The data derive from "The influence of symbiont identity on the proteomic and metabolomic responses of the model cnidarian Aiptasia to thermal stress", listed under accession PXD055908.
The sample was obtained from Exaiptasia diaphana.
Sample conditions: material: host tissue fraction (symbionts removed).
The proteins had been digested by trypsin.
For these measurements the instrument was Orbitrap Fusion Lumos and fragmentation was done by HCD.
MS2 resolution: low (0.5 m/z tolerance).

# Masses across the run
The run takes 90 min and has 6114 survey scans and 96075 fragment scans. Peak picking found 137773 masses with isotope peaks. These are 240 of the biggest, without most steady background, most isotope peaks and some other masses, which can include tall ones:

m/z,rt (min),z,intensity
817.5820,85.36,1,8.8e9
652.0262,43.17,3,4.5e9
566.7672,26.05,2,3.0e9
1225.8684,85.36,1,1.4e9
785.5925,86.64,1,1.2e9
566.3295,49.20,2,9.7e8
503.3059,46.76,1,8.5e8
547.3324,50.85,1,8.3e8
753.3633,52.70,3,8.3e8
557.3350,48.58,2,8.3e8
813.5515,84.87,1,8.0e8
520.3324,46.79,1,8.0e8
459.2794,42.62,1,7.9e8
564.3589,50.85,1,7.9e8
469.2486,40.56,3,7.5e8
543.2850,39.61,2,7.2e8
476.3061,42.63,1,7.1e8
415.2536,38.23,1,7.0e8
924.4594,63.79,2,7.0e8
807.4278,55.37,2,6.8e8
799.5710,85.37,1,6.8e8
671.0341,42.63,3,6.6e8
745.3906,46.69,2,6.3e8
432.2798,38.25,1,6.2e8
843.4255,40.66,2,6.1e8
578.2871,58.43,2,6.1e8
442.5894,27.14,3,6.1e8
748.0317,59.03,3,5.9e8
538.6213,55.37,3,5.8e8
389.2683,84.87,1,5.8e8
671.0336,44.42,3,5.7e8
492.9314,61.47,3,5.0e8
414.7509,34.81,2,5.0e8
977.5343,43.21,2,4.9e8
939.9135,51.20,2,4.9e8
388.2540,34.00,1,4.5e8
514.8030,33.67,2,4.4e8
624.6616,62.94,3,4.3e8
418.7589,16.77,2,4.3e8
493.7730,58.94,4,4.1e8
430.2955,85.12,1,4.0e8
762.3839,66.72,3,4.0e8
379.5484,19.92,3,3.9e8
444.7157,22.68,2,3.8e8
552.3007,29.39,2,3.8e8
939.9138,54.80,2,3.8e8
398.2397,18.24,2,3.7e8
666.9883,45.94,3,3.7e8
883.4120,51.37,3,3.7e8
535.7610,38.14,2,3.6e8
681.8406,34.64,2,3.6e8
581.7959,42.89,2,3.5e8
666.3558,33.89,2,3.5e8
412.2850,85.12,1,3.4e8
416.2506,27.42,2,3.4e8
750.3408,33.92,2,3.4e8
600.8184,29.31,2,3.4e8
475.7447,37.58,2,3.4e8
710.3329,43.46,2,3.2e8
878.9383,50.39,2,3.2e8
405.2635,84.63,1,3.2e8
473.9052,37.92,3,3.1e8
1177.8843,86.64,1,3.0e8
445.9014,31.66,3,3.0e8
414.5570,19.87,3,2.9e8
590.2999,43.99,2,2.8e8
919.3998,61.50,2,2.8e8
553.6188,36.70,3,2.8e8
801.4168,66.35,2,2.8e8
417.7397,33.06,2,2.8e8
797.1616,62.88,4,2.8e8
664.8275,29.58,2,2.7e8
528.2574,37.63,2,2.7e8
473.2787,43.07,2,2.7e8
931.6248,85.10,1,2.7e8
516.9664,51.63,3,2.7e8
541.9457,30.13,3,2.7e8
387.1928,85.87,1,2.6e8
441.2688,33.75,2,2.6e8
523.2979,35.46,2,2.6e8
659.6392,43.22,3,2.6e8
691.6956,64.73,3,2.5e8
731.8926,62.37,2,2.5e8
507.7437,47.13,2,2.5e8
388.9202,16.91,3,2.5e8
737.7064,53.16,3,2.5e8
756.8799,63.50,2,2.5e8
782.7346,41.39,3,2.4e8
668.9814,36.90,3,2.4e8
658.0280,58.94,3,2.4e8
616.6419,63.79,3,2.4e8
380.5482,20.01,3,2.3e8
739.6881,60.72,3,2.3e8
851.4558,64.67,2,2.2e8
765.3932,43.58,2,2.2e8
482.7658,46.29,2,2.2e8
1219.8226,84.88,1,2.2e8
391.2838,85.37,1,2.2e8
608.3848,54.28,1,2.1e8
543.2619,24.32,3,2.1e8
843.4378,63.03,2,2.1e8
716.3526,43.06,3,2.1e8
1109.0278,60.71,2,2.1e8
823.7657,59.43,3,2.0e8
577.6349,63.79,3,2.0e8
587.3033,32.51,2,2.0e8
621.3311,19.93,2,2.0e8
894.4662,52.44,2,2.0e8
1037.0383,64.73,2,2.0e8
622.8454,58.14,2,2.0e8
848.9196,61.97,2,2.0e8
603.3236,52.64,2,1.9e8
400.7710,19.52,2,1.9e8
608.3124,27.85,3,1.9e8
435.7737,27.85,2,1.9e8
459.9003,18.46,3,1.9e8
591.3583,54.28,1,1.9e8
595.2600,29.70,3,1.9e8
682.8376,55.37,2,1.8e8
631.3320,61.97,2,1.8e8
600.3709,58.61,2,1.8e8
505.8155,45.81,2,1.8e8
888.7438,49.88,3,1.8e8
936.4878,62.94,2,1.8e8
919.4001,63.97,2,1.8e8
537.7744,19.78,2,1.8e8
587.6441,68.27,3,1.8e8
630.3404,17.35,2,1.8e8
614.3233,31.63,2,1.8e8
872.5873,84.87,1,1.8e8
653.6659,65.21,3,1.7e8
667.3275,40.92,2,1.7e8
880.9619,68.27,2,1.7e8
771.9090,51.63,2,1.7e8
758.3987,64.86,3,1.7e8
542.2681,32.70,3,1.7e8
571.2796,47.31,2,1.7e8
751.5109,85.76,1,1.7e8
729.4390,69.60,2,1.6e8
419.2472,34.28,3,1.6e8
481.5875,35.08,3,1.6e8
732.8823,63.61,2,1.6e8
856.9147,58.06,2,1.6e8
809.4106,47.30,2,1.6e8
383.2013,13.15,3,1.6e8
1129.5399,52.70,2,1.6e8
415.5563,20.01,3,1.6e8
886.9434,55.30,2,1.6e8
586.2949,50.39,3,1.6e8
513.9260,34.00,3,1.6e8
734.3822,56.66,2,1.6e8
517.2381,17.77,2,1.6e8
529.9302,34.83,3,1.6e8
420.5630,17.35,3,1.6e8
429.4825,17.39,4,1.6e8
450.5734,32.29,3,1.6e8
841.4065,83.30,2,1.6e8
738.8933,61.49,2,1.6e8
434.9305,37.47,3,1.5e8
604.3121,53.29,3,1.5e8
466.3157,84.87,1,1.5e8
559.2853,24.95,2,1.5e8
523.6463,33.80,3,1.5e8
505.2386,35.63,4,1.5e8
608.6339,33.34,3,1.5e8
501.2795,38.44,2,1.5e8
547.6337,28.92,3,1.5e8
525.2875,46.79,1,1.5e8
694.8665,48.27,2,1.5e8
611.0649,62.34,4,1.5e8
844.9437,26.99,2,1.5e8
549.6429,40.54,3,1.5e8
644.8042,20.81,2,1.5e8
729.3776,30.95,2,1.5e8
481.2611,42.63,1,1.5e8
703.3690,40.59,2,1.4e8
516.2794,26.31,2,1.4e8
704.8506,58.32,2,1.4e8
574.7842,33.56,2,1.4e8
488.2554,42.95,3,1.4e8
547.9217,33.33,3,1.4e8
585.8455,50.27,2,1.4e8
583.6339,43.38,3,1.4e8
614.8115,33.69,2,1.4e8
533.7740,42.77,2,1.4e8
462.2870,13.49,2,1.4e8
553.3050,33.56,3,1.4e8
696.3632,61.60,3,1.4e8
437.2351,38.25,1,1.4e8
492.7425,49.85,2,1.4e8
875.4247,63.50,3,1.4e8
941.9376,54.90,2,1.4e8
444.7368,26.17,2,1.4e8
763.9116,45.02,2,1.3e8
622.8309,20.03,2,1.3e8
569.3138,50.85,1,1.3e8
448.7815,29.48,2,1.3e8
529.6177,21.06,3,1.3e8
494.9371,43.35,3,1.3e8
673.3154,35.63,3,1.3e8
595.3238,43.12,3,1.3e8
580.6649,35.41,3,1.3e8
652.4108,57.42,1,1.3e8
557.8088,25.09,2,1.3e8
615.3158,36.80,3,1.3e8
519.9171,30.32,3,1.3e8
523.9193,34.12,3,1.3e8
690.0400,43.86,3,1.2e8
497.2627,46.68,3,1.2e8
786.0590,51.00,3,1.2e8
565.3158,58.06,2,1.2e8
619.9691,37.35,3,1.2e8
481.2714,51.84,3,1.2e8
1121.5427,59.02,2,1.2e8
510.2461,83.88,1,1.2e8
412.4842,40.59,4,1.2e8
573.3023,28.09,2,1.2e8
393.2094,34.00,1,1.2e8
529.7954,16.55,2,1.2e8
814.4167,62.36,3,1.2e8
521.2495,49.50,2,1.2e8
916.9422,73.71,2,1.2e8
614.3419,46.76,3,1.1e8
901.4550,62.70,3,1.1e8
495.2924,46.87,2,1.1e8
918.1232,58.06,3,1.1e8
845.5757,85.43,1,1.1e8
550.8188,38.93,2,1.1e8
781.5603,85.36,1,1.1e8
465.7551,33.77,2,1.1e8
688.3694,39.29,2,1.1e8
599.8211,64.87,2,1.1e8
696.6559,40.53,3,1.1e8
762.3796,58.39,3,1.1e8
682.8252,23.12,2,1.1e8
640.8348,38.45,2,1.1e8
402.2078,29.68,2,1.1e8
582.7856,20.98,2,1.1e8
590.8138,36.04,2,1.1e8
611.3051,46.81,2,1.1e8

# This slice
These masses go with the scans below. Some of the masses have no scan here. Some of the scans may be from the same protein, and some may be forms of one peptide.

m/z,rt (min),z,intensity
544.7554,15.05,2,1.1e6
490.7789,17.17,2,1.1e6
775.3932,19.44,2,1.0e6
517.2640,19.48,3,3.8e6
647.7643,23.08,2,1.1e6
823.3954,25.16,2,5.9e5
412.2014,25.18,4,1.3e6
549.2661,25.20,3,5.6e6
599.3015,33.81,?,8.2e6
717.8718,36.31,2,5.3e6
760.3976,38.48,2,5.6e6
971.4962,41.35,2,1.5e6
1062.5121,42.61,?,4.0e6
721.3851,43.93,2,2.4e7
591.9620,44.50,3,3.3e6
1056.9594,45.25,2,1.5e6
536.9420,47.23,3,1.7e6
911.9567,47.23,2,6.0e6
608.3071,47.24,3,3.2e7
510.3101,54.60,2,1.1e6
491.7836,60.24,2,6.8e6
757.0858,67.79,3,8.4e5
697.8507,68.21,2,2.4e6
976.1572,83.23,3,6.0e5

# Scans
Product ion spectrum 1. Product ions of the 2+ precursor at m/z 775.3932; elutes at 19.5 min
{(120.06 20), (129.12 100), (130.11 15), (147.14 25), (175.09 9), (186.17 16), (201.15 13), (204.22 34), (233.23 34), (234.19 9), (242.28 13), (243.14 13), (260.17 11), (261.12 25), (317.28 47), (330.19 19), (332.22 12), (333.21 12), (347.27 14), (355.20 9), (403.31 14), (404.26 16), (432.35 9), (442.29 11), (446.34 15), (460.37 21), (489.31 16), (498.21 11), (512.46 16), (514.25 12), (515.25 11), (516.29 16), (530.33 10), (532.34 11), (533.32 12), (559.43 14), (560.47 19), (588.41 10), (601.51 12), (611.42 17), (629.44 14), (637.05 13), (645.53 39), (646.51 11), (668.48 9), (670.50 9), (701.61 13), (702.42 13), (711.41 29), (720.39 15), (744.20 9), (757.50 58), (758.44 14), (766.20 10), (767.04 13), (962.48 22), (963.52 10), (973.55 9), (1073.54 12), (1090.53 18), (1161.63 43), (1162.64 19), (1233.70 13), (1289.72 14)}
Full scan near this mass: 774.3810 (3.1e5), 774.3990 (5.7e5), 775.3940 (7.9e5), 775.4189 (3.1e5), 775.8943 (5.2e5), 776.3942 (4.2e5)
Interpretation: FLKAQNQC(+57.02)AGDLGK [99%]
Explained peaks: [(129.12, "y1-H2O+"), (317.28, "y3+"), (1161.63, "y11+"), (645.53, "y12++"), (204.22, "y2+"), (233.23, "a2+"), (147.14, "y1+"), (261.12, "b2+"), (962.48, "y9+"), (460.37, "b4+"), (1162.64, "y11+ 13C"), (560.47, "y6+ or a5+"), (1090.53, "y10+"), (489.31, "y5+"), (186.17, "y2-H2O+"), (720.39, "y7+"), (1289.72, "y12+"), (1233.70, "b11+"), (702.42, "b6+"), (1073.54, "y10-NH3+"), (442.29, "b4-H2O+"), (588.41, "b5+"), (963.52, "y9+ 13C"), (432.35, "y4+ or a4+"), (973.55, "b8-NH3+")]

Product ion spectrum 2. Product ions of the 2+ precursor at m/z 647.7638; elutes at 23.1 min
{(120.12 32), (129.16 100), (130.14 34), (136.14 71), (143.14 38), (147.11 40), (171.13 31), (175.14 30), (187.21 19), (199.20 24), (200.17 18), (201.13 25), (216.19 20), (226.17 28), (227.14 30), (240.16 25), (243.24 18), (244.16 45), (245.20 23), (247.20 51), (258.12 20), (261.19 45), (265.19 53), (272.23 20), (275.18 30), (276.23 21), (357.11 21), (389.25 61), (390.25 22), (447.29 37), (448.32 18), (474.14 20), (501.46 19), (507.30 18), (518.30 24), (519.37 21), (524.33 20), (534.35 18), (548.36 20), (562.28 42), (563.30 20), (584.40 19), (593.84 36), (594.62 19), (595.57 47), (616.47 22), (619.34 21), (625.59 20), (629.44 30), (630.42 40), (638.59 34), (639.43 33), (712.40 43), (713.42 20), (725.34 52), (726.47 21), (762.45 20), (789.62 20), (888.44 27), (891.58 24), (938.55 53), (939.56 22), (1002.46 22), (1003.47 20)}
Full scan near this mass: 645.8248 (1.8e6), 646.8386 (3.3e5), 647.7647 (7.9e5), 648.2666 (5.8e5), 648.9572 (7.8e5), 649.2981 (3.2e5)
Interpretation: EYNYYDADNK [99%]
Explained peaks: [(129.16, "y1-H2O+"), (136.14, "immonium Y"), (389.25, "b3-H2O+"), (265.19, "a2+"), (725.34, "y6+"), (261.19, "y2+"), (562.28, "y5+"), (147.11, "y1+"), (447.29, "y4+"), (638.59, "parent-H2O++"), (275.18, "b2-H2O+"), (888.44, "y7+"), (1002.46, "y8+"), (726.47, "y6+ 13C"), (563.30, "y5+ 13C"), (243.24, "y2-H2O+")]

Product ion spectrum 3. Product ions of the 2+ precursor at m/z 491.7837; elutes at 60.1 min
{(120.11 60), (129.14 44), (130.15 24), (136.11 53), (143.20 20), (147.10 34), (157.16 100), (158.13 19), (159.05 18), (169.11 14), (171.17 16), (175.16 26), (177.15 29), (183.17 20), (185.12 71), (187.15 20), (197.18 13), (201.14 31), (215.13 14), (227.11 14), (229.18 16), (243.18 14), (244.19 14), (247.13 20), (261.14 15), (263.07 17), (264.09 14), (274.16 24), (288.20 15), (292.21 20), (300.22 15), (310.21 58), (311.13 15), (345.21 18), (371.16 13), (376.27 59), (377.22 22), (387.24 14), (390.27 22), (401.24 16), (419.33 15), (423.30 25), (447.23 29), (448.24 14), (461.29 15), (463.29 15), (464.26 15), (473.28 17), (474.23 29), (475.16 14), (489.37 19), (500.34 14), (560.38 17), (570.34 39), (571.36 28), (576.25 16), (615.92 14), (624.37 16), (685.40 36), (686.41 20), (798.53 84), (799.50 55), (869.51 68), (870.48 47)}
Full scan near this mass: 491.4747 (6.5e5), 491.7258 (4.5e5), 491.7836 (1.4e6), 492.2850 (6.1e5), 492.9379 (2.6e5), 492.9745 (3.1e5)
Interpretation: LALDFLYK [99%]
Explained peaks: [(157.16, "a2+"), (798.53, "y6+"), (185.12, "b2+"), (869.51, "y7+"), (120.11, "immonium F"), (310.21, "y2+"), (799.50, "y6+ 13C"), (136.11, "immonium Y"), (870.48, "y7+ 13C"), (129.14, "y1-H2O+"), (570.34, "y4+"), (685.40, "y5+"), (147.10, "y1+"), (423.30, "y3+"), (686.41, "y5+ 13C"), (292.21, "y2-H2O+"), (560.38, "b5+")]

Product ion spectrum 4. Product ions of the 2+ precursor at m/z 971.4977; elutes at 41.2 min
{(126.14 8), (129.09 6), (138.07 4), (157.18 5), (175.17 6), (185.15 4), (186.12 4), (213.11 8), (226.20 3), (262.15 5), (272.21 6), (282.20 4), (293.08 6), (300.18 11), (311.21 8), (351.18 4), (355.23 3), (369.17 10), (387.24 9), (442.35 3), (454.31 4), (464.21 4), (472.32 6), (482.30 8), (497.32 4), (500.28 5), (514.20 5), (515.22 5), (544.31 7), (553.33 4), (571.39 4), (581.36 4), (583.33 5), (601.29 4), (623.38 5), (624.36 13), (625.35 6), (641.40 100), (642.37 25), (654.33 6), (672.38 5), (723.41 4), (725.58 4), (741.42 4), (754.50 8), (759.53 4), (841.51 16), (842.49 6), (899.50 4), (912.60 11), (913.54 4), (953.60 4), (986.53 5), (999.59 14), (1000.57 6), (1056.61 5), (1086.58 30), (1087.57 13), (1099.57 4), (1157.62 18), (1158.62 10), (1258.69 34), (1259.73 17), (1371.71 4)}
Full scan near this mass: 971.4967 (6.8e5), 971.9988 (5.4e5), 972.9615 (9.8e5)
Interpretation: AIPDSSITASSASIPPSNAR [98%]
Explained peaks: [(641.40, "y6+"), (1258.69, "y13+"), (1086.58, "y11+"), (642.37, "y6+ 13C"), (1157.62, "y12+"), (1259.73, "y13+ 13C"), (841.51, "y8+"), (999.59, "y10+"), (1087.57, "y11+ 13C"), (624.36, "y6-NH3+"), (912.60, "y9+"), (369.17, "a4+"), (1158.62, "y12+ 13C"), (754.50, "y7+"), (544.31, "y5+"), (175.17, "y1+"), (625.35, "y6-NH3+ 13C"), (1000.57, "y10+ 13C"), (842.49, "y8+ 13C"), (623.38, "y6-H2O+"), (500.28, "y10++"), (1371.71, "y14+"), (553.33, "b6-H2O+"), (913.54, "y9+ 13C"), (282.20, "b3+"), (571.39, "b6+"), (185.15, "b2+")]

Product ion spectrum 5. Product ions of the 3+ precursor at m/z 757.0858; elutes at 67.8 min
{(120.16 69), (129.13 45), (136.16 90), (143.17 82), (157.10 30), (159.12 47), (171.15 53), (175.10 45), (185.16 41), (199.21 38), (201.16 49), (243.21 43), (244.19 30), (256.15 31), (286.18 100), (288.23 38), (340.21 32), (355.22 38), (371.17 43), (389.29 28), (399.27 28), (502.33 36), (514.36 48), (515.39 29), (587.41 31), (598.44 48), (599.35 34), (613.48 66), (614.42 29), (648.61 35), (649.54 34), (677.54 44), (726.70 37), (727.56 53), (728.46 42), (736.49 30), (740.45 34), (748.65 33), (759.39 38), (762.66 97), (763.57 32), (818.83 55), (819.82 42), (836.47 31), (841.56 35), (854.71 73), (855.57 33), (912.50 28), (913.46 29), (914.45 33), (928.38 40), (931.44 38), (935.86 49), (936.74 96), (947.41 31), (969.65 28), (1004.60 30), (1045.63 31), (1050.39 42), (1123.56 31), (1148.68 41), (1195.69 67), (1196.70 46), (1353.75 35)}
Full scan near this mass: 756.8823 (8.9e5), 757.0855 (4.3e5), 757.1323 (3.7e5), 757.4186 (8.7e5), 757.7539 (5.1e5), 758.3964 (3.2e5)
Interpretation: GIDIYALAVGTPEKIDVPELR [99%]
Explained peaks: [(286.18, "b3+"), (762.66, "y14++"), (136.16, "immonium Y"), (143.17, "a2+"), (854.71, "y16++"), (1195.69, "y10+"), (613.48, "y5+"), (171.15, "b2+"), (598.44, "y10++"), (514.36, "y4+"), (1196.70, "y10+ 13C"), (175.10, "y1+"), (677.54, "y12++"), (728.46, "y6+"), (1050.39, "y19++"), (288.23, "y2+"), (841.56, "y7+"), (1353.75, "y12+"), (157.10, "y1-H2O+"), (614.42, "y5+ 13C"), (969.65, "y8+"), (399.27, "b4+ or y3-H2O+")]

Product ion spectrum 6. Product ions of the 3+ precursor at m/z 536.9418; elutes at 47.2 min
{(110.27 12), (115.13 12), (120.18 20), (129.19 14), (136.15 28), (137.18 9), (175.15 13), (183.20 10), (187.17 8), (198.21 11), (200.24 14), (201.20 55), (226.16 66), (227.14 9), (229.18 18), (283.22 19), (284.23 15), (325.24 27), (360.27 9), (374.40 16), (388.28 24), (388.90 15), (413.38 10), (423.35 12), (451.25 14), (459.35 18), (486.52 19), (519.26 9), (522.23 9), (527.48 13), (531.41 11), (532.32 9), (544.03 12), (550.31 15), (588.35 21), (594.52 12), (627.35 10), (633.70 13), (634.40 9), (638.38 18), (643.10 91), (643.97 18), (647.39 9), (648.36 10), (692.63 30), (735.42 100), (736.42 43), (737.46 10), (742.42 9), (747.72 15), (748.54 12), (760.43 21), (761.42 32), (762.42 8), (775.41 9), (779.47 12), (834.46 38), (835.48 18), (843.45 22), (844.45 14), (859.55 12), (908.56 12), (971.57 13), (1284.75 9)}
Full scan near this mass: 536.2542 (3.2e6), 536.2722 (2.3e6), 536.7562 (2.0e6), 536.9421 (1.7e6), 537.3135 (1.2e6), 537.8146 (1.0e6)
Interpretation: PQVPTDHVFEVNAR [99%]
Explained peaks: [(735.42, "y6+"), (643.10, "y11++"), (226.16, "b2+"), (736.42, "y6+ 13C"), (834.46, "y7+"), (692.63, "y12++"), (325.24, "b3+"), (388.28, "b7++"), (588.35, "y5+"), (120.18, "immonium F"), (486.52, "y8++"), (229.18, "y2-NH3+"), (638.38, "b6+"), (459.35, "y4+"), (835.48, "y7+ 13C"), (175.15, "y1+"), (971.57, "y8+"), (594.52, "y10++"), (544.03, "y9++"), (198.21, "a2+"), (1284.75, "y11+"), (360.27, "y3+"), (775.41, "b7+")]

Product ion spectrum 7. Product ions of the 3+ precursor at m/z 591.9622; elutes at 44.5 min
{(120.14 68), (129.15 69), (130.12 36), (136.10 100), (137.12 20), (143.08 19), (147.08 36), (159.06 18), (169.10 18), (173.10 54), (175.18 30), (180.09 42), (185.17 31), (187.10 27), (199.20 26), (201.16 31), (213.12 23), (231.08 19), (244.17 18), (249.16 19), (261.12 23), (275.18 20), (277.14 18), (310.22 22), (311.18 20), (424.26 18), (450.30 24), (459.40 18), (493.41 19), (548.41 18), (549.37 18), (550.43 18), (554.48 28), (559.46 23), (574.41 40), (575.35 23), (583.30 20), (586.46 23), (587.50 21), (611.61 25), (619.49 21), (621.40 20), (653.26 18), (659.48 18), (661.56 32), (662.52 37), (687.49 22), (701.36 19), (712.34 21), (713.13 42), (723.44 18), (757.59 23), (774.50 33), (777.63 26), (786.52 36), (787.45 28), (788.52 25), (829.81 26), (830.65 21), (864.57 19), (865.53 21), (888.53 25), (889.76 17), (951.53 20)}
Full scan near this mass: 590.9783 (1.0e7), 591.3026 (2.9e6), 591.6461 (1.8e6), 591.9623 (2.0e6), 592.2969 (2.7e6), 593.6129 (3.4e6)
Interpretation: LM(+15.99)FEGEYNSLDAIKK [99%]
Explained peaks: [(136.10, "immonium Y"), (129.15, "y1-H2O+"), (120.14, "immonium F"), (574.41, "y5+"), (147.08, "y1+"), (774.50, "y7+"), (554.48, "y14+++"), (888.53, "y8+"), (261.12, "b2+"), (757.59, "y13++"), (687.49, "y6+"), (619.49, "y11++"), (275.18, "y2+"), (459.40, "y4+"), (723.44, "b6+")]

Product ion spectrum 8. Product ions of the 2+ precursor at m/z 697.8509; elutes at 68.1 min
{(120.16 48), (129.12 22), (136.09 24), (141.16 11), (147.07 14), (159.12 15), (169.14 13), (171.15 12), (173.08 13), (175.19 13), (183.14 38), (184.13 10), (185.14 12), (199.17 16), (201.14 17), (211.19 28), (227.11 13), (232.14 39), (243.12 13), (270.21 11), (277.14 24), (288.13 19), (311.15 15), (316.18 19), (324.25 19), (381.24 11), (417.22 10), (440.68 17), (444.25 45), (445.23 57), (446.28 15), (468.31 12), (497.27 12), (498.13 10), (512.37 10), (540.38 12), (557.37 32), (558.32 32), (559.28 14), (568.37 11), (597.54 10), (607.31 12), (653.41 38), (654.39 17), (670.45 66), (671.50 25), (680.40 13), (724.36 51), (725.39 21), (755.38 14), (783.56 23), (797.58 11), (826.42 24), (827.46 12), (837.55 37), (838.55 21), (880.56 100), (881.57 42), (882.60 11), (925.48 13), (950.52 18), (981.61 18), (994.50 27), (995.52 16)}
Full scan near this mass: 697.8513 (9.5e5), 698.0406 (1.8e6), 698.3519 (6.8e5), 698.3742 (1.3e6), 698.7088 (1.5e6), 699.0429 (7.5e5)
Interpretation: (-17.03)-QGFELLAGQSFSK [99%]
Explained peaks: [(445.23, "b4+"), (724.36, "y7+"), (120.16, "immonium F"), (653.41, "y6+"), (837.55, "y8+"), (558.32, "b5+"), (129.12, "y1-H2O+"), (838.55, "y8+ 13C"), (316.18, "b3+"), (288.13, "a3+"), (950.52, "y9+"), (446.28, "b4+ 13C"), (559.28, "b5+ 13C"), (147.07, "y1+"), (169.14, "b2+"), (540.38, "b5-H2O+ or y10++"), (468.31, "y4+"), (141.16, "a2+"), (381.24, "y3+"), (417.22, "a4+")]

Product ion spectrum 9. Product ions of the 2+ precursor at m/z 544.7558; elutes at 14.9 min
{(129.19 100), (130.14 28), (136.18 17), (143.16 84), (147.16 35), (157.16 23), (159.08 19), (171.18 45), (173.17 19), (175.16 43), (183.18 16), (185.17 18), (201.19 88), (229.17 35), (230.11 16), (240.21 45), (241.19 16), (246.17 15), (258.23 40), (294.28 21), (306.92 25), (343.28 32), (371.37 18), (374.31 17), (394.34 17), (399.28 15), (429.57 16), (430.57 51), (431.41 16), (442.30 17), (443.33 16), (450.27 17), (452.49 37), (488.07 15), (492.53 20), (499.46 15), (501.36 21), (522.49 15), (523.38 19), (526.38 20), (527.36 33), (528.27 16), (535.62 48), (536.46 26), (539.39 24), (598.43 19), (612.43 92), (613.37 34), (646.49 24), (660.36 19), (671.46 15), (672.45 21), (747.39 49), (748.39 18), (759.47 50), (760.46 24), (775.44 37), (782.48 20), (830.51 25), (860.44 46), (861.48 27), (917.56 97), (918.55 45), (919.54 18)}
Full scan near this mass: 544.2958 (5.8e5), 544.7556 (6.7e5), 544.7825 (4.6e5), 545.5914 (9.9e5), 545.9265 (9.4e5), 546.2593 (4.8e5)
Interpretation: DILSHESC(+57.02)K [99%]
Explained peaks: [(129.19, "y1-H2O+"), (201.19, "a2+"), (747.39, "y6+"), (535.62, "parent-H2O++"), (860.44, "y7+"), (229.17, "b2+"), (147.16, "y1+"), (861.48, "y7+ 13C"), (782.48, "b7+"), (523.38, "y4+"), (660.36, "y5+"), (748.39, "y6+ 13C"), (394.34, "y3+"), (374.31, "y6++")]

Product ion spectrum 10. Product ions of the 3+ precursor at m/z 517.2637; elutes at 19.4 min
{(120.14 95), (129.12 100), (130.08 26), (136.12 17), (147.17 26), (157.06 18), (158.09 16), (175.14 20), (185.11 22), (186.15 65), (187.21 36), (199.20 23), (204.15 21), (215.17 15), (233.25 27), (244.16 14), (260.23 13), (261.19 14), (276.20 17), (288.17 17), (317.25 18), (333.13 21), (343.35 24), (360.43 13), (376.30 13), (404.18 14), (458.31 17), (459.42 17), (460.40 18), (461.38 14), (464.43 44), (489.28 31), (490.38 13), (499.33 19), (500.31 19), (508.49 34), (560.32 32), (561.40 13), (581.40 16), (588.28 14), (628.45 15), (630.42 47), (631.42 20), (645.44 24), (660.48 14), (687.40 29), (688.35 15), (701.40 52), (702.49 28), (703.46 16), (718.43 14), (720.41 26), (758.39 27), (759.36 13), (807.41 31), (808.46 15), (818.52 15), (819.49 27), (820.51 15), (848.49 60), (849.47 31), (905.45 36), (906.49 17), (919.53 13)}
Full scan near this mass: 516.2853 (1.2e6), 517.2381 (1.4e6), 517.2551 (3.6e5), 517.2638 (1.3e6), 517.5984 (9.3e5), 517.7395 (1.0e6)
The same neutral mass as scan 1, in a different charge state and at about the same time. Recurring here: that scan's b2+, b4+, y1+, y2+, y3+, y5+, y7+ and y12++.
Interpretation: FLKAQNQC(+57.02)AGDLGK [99%]
Explained peaks: [(129.12, "y1-H2O+"), (120.14, "immonium F"), (186.15, "y2-H2O+"), (848.49, "y8+"), (560.32, "y6+"), (849.47, "y8+ 13C"), (489.28, "y5+"), (233.25, "a2+"), (147.17, "y1+"), (720.41, "y7+"), (645.44, "y12++"), (204.15, "y2+"), (460.40, "b4+"), (317.25, "y3+"), (581.40, "y11++"), (261.19, "b2+"), (490.38, "y5+ 13C"), (561.40, "y6+ 13C")]

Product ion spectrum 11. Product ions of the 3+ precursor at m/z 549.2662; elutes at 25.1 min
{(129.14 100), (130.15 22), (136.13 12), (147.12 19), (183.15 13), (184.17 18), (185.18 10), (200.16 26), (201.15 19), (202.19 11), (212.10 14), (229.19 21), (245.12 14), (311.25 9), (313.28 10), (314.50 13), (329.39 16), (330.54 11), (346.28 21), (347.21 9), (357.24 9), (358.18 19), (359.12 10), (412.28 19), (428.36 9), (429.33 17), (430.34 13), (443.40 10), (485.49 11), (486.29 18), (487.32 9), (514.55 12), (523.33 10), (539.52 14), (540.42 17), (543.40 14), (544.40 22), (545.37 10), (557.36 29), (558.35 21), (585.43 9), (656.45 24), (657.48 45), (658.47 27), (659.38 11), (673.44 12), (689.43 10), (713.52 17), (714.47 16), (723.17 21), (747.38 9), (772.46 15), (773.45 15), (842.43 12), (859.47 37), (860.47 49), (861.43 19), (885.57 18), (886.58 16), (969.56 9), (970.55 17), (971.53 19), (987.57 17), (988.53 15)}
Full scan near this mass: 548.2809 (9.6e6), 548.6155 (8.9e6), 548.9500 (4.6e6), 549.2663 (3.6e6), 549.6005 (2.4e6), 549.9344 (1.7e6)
Against scan 9, this peptide measures about 557.28 Da heavier. Recurring here: scan 9's y1+, y4+, y6+ and y7+.
Interpretation: SNEVKDILSHESC(+57.02)K [99%]
Explained peaks: [(129.14, "y1-H2O+"), (860.47, "y7+"), (723.17, "y12++"), (147.12, "y1+"), (861.43, "y7+ 13C"), (184.17, "b2-H2O+"), (540.42, "b5-H2O+"), (673.44, "b6+"), (523.33, "y4+"), (747.38, "y6+")]

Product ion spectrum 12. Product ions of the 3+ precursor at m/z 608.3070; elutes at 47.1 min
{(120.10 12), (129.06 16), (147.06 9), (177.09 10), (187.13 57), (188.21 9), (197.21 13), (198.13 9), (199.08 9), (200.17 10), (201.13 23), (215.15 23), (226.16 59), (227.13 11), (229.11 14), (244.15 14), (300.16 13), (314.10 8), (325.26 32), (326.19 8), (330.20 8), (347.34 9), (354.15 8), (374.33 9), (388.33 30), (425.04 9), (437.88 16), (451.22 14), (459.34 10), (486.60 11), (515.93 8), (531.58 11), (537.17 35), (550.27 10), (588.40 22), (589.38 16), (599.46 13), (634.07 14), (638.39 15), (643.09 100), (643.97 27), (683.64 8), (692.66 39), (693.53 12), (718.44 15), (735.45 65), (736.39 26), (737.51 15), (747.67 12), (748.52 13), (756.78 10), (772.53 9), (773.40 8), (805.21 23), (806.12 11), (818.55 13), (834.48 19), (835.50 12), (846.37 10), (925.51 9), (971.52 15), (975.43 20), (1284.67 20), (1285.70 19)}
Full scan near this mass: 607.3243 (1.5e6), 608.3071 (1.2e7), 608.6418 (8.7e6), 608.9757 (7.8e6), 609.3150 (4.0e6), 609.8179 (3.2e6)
Against scan 6, the neutral mass is about 214.10 Da heavier. The two peak together, so the shorter may have broken off the longer in the ion source. Recurring here: that scan's y4+, y5+, y6+, y7+, y8+, y11+, y11++ and y12++.
Interpretation: DVPQVPTDHVFEVNAR [99%]
Explained peaks: [(643.09, "y11++"), (735.45, "y6+"), (187.13, "a2+"), (692.66, "y12++"), (537.17, "y14+++"), (736.39, "y6+ 13C"), (215.15, "b2+"), (805.21, "y14++"), (588.40, "y5+"), (1284.67, "y11+"), (1285.70, "y11+ 13C"), (834.48, "y7+"), (971.52, "y8+"), (197.21, "b2-H2O+"), (835.50, "y7+ 13C"), (120.10, "immonium F"), (459.34, "y4+")]

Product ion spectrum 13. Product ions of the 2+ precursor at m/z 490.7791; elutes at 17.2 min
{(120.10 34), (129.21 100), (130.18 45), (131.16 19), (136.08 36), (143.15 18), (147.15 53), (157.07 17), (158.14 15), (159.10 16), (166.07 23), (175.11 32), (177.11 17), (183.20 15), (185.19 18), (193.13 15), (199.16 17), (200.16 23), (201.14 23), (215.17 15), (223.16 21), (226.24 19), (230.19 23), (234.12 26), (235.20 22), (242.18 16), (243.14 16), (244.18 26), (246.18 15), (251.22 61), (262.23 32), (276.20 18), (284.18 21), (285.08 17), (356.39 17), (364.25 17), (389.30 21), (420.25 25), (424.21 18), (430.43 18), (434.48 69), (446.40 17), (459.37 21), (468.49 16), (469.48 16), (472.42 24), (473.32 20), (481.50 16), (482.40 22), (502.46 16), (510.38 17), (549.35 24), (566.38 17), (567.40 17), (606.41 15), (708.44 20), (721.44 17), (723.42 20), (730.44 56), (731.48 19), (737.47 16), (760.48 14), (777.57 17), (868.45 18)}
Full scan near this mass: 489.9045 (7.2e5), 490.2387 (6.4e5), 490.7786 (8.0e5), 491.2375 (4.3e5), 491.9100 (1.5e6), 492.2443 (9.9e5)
Interpretation: LHLQNIDK [95%]
Explained peaks: [(129.21, "y1-H2O+"), (434.48, "y7++"), (251.22, "b2+"), (730.44, "y6+"), (147.15, "y1+"), (262.23, "y2+"), (244.18, "y2-H2O+"), (223.16, "a2+"), (731.48, "y6+ 13C"), (364.25, "b3+"), (606.41, "b5+")]

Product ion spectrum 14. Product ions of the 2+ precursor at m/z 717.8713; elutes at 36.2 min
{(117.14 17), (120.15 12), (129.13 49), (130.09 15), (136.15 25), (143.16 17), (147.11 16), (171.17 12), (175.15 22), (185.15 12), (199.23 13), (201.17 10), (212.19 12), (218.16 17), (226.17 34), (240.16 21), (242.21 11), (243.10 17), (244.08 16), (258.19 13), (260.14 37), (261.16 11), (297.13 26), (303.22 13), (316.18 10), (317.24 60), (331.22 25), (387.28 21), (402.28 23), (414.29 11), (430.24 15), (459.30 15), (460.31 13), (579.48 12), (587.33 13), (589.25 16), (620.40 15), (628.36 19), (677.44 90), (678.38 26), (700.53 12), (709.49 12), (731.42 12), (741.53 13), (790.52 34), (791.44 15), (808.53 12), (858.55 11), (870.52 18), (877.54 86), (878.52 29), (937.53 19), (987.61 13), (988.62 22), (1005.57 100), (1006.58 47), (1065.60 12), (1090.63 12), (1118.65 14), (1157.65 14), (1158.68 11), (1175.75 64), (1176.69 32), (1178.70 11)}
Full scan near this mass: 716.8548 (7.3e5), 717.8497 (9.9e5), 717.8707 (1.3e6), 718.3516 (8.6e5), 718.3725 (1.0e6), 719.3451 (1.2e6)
Interpretation: VC(+57.02)GIQSIGGTSSLR [99%]
Explained peaks: [(1005.57, "y10+"), (677.44, "y7+"), (877.54, "y9+"), (1175.75, "y12+"), (317.24, "b3+"), (1006.58, "y10+ 13C"), (260.14, "b2+"), (790.52, "y8+"), (1176.69, "y12+ 13C"), (878.52, "y9+ 13C"), (678.38, "y7+ 13C"), (402.28, "a4+"), (988.62, "y10-NH3+"), (175.15, "y1+"), (628.36, "b6-NH3+"), (430.24, "b4+"), (620.40, "y6+"), (791.44, "y8+ 13C"), (1118.65, "y11+"), (1157.65, "y12-H2O+"), (987.61, "y10-H2O+"), (242.21, "b2-H2O+")]

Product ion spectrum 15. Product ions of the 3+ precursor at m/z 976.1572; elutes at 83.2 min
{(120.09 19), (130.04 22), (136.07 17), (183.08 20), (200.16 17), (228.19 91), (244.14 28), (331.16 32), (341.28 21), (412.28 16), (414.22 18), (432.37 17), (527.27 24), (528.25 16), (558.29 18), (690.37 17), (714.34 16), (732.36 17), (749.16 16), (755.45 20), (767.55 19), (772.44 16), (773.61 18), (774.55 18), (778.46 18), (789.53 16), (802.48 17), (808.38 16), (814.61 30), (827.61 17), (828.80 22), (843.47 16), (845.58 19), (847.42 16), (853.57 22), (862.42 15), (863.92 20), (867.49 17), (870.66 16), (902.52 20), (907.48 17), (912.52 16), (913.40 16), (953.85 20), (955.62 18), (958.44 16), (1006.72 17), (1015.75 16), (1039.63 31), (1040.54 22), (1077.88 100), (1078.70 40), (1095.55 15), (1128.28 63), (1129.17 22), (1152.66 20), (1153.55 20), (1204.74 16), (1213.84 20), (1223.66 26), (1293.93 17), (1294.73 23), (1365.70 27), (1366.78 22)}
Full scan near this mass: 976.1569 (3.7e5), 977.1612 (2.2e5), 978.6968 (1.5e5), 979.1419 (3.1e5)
Interpretation: INIC(+57.02)GLTPSNIDYVAAAIHDVVC(+57.02)NAPK picked at isotope +1 [95%]
Explained peaks: [(1077.88, "y20++"), (228.19, "b2+"), (1128.28, "y21++"), (1039.63, "y9+"), (814.61, "y15++"), (244.14, "y2+"), (1365.70, "y13+"), (1223.66, "y11+"), (1294.73, "y12+"), (1366.78, "y13+ 13C"), (1040.54, "y9+ 13C"), (341.28, "b3+"), (755.45, "b7-NH3+"), (1152.66, "y10+"), (902.52, "y8+"), (558.29, "b5+"), (200.16, "a2+"), (136.07, "immonium Y"), (412.28, "y4-NH3+"), (772.44, "b7+")]

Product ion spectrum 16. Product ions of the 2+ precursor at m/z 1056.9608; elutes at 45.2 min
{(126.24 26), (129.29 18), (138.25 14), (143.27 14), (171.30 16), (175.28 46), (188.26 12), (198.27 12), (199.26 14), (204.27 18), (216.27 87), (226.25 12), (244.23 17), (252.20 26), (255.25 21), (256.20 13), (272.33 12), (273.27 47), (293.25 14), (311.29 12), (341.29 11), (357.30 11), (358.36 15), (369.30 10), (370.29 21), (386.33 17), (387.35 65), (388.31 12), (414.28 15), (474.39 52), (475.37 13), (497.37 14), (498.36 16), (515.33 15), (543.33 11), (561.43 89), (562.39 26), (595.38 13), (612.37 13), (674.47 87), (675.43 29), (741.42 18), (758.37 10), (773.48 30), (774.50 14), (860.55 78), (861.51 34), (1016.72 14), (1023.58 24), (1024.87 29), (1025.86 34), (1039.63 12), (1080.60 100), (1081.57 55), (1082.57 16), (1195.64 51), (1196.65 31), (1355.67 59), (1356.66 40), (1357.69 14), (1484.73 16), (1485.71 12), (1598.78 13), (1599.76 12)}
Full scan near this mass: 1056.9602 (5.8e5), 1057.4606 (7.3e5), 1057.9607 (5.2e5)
Interpretation: NTGLENEC(+57.02)DGYSVLSSPDR [99%]
Explained peaks: [(1080.60, "y10+"), (561.43, "y5+"), (674.47, "y6+"), (216.27, "b2+"), (860.55, "y8+"), (387.35, "y3+"), (1355.67, "y12+"), (1081.57, "y10+ 13C"), (474.39, "y4+"), (1195.64, "y11+"), (273.27, "b3+"), (175.28, "y1+"), (1356.66, "y12+ 13C"), (861.51, "y8+ 13C"), (1196.65, "y11+ 13C"), (773.48, "y7+"), (675.43, "y6+ 13C"), (562.39, "y5+ 13C"), (1023.58, "y9+"), (370.29, "y3-NH3+"), (255.25, "b3-H2O+"), (741.42, "b7-NH3+"), (386.33, "b4+"), (1484.73, "y13+"), (498.36, "b5-NH3+"), (515.33, "b5+"), (358.36, "a4+"), (199.26, "b2-NH3+"), (774.50, "y7+ 13C"), (497.37, "b5-H2O+"), (1598.78, "y14+"), (612.37, "b6-NH3+"), (475.37, "y4+ 13C"), (272.33, "y2-H2O+"), (1485.71, "y13+ 13C"), (1599.76, "y14+ 13C"), (188.26, "a2+"), (388.31, "y3+ 13C"), (198.27, "b2-H2O+"), (543.33, "y5-H2O+"), (369.30, "b4-NH3+ or y3-H2O+"), (758.37, "b7+")]

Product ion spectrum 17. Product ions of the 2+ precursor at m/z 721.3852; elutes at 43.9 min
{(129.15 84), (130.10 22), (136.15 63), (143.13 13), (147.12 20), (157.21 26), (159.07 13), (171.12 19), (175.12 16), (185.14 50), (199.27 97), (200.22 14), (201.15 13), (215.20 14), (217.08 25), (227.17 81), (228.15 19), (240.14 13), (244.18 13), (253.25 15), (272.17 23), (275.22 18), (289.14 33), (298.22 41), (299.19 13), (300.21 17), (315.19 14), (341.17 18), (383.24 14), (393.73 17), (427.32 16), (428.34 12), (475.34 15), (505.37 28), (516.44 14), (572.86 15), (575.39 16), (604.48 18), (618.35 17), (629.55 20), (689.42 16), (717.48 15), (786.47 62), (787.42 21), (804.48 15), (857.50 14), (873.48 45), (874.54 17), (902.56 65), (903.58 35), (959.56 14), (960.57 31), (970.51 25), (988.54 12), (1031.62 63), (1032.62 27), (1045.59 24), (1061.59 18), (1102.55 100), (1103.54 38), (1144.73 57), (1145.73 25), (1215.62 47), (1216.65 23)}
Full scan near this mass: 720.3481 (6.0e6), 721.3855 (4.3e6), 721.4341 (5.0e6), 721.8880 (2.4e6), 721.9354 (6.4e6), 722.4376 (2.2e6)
Interpretation: LLLGGDSPAITDNR [99%]
Explained peaks: [(1102.55, "y11+"), (199.27, "a2+"), (227.17, "b2+"), (786.47, "y7+"), (1215.62, "y12+"), (873.48, "y8+"), (1103.54, "y11+ 13C"), (289.14, "y2+"), (505.37, "y4+"), (157.21, "y1-H2O+"), (970.51, "y9-H2O+"), (1045.59, "y10+"), (1216.65, "y12+ 13C"), (272.17, "y2-NH3+"), (787.42, "y7+ 13C"), (874.54, "y8+ 13C"), (393.73, "y7++"), (618.35, "y5+"), (689.42, "y6+"), (175.12, "y1+"), (988.54, "y9+")]

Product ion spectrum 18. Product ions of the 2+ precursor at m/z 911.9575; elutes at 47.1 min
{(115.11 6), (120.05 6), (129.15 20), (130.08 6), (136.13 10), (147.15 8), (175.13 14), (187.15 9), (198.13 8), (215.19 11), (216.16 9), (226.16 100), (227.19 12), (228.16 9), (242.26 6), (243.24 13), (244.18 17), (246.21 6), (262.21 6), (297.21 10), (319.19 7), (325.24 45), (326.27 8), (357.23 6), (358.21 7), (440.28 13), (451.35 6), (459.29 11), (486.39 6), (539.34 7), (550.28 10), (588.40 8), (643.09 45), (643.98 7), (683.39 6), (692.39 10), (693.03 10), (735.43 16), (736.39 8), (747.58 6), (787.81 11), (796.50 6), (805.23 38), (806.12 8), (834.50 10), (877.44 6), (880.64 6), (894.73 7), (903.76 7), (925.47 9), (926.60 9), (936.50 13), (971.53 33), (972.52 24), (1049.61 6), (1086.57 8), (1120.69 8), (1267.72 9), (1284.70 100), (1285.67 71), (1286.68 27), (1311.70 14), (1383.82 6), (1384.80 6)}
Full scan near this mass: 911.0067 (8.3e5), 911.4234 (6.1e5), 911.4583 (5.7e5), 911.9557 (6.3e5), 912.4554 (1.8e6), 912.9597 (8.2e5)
Same neutral mass as scan 12, at another charge and at about the same time. Recurring here: that scan's y5+, y6+, y7+, y8+, y11+, y11++, y12++ and y14++.
Interpretation: DVPQVPTDHVFEVNAR [99%]
Explained peaks: [(1284.70, "y11+"), (1285.67, "y11+ 13C"), (643.09, "y11++"), (805.23, "y14++"), (971.53, "y8+"), (735.43, "y6+"), (175.13, "y1+"), (440.28, "b4+"), (459.29, "y4+"), (215.19, "b2+"), (834.50, "y7+"), (692.39, "y12++"), (187.15, "a2+"), (1267.72, "y11-NH3+"), (198.13, "b2-NH3+"), (736.39, "y6+ 13C"), (588.40, "y5+"), (1086.57, "y9+"), (539.34, "b5+"), (1383.82, "y12+"), (120.05, "immonium F"), (246.21, "y2+"), (1384.80, "y12+ 13C"), (747.58, "y13-H2O++")]

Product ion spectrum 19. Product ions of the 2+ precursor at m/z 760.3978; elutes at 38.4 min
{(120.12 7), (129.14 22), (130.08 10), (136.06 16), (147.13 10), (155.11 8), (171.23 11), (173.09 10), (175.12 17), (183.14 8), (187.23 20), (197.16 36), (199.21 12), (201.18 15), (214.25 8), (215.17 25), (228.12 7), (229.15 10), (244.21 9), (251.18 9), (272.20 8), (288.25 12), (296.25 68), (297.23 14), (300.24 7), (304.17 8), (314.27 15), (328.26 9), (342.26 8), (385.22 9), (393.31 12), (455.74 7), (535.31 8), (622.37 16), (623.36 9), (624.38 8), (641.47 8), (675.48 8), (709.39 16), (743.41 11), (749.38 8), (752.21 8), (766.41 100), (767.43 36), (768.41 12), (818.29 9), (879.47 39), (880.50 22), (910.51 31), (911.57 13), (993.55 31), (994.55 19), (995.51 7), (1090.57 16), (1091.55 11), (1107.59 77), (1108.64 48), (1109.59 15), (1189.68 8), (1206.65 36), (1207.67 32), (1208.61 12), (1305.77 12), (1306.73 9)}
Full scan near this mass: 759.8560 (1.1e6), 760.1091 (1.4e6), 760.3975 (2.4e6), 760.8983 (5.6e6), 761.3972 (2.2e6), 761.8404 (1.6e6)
Interpretation: ITVVNNLGSSSC(+57.02)LR [99%]
Explained peaks: [(766.41, "y7+"), (1107.59, "y10+"), (296.25, "b3-H2O+"), (1108.64, "y10+ 13C"), (879.47, "y8+"), (1206.65, "y11+"), (197.16, "b2-H2O+"), (767.43, "y7+ 13C"), (1207.67, "y11+ 13C"), (993.55, "y9+"), (215.17, "b2+"), (187.23, "a2+"), (994.55, "y9+ 13C"), (175.12, "y1+"), (622.37, "y5+"), (1090.57, "y10-NH3+"), (709.39, "y6+"), (314.27, "b3+"), (288.25, "y2+"), (1305.77, "y12+"), (1091.55, "y10-NH3+ 13C"), (1306.73, "y12+ 13C"), (535.31, "y4+"), (749.38, "y7-NH3+"), (641.47, "b6+"), (1189.68, "y11-NH3+")]

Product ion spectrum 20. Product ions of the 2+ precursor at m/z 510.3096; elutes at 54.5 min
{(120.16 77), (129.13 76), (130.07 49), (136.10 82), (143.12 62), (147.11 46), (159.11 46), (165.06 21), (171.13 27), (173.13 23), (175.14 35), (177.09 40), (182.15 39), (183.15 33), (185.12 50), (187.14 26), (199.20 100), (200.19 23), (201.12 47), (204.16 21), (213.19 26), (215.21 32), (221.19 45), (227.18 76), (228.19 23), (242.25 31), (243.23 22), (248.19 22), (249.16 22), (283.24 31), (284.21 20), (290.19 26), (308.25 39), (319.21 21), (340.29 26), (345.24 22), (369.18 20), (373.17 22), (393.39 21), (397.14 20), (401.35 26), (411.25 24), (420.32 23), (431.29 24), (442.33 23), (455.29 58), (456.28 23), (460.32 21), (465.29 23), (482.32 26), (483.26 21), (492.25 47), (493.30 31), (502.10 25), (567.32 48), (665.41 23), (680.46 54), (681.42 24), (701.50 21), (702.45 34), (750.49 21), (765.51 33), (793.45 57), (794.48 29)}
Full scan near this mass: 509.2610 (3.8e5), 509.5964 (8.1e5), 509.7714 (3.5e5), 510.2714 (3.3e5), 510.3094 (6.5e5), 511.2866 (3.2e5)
Interpretation: ILILFTDGK [99%]
Explained peaks: [(199.20, "a2+"), (120.16, "immonium F"), (129.13, "y1-H2O+"), (227.18, "b2+"), (793.45, "y7+"), (680.46, "y6+"), (567.32, "y5+"), (147.11, "y1+"), (794.48, "y7+ 13C"), (187.14, "y2-NH3+"), (340.29, "b3+"), (681.42, "y6+ 13C"), (420.32, "y4+"), (204.16, "y2+"), (319.21, "y3+"), (701.50, "b6+")]

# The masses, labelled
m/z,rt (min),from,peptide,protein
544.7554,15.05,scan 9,DILSHESC(+57.02)K,F5/8 type C domain-containing protein (A0A913X3S5)
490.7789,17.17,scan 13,LHLQNIDK,protein-ribulosamine 3-kinase (A0A913XD94)
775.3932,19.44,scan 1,FLKAQNQC(+57.02)AGDLGK,F5/8 type C domain-containing protein (A0A913X3S5)
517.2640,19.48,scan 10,FLKAQNQC(+57.02)AGDLGK,F5/8 type C domain-containing protein (A0A913X3S5)
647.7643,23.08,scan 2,EYNYYDADNK,Aspartate aminotransferase (A0A913YJN4)
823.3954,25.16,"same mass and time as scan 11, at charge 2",SNEVKDILSHESC(+57.02)K,F5/8 type C domain-containing protein (A0A913X3S5)
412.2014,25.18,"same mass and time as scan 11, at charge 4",SNEVKDILSHESC(+57.02)K,F5/8 type C domain-containing protein (A0A913X3S5)
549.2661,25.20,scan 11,SNEVKDILSHESC(+57.02)K,F5/8 type C domain-containing protein (A0A913X3S5)
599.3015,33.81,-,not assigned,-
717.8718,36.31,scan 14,VC(+57.02)GIQSIGGTSSLR,Aspartate aminotransferase (A0A913YJN4)
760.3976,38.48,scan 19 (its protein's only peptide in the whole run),ITVVNNLGSSSC(+57.02)LR,Uncharacterized protein (A0A913YL29) (rests on one peptide)
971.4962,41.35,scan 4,AIPDSSITASSASIPPSNAR,F5/8 type C domain-containing protein (A0A913X3S5)
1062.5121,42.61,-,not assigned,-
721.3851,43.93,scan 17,LLLGGDSPAITDNR,Aspartate aminotransferase (A0A913YJN4)
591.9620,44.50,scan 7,LM(+15.99)FEGEYNSLDAIKK,protein-ribulosamine 3-kinase (A0A913XD94)
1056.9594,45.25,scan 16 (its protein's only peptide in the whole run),NTGLENEC(+57.02)DGYSVLSSPDR,UMOD/GP2/OIT3-like D8C domain-containing protein (A0A913YH43) (rests on one peptide)
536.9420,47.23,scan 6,PQVPTDHVFEVNAR,Aspartate aminotransferase (A0A913YJN4)
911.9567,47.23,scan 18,DVPQVPTDHVFEVNAR,Aspartate aminotransferase (A0A913YJN4)
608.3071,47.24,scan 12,DVPQVPTDHVFEVNAR,Aspartate aminotransferase (A0A913YJN4)
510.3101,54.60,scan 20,ILILFTDGK,VWFA domain-containing protein (A0A913YWX4)
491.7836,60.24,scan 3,LALDFLYK,Aspartate aminotransferase (A0A913YJN4)
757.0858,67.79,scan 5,GIDIYALAVGTPEKIDVPELR,VWFA domain-containing protein (A0A913YWX4)
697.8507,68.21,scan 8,(-17.03)-QGFELLAGQSFSK,Aspartate aminotransferase (A0A913YJN4)
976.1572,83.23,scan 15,INIC(+57.02)GLTPSNIDYVAAAIHDVVC(+57.02)NAPK picked at isotope +1,Aspartate aminotransferase (A0A913YJN4)

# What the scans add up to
- Scans 1, 4, 9, 10 and 11: 4 peptides of F5/8 type C domain-containing protein (A0A913X3S5). These scans cover residues 23-36, 71-84 and 126-145 of its 258 residues.
- Scans 2, 3, 6, 8, 12, 14, 15, 17 and 18: 8 peptides of Aspartate aminotransferase (A0A913YJN4). These scans cover residues 9-24, 87-122, 153-162, 242-254 and 383-409 of its 415 residues.
- Scans 5 and 20: 2 peptides of VWFA domain-containing protein (A0A913YWX4). These scans cover residues 148-156 and 178-198 of its 238 residues.
- Scans 7 and 13: 2 peptides of protein-ribulosamine 3-kinase (A0A913XD94). These scans cover residues 59-73 and 122-129 of its 309 residues.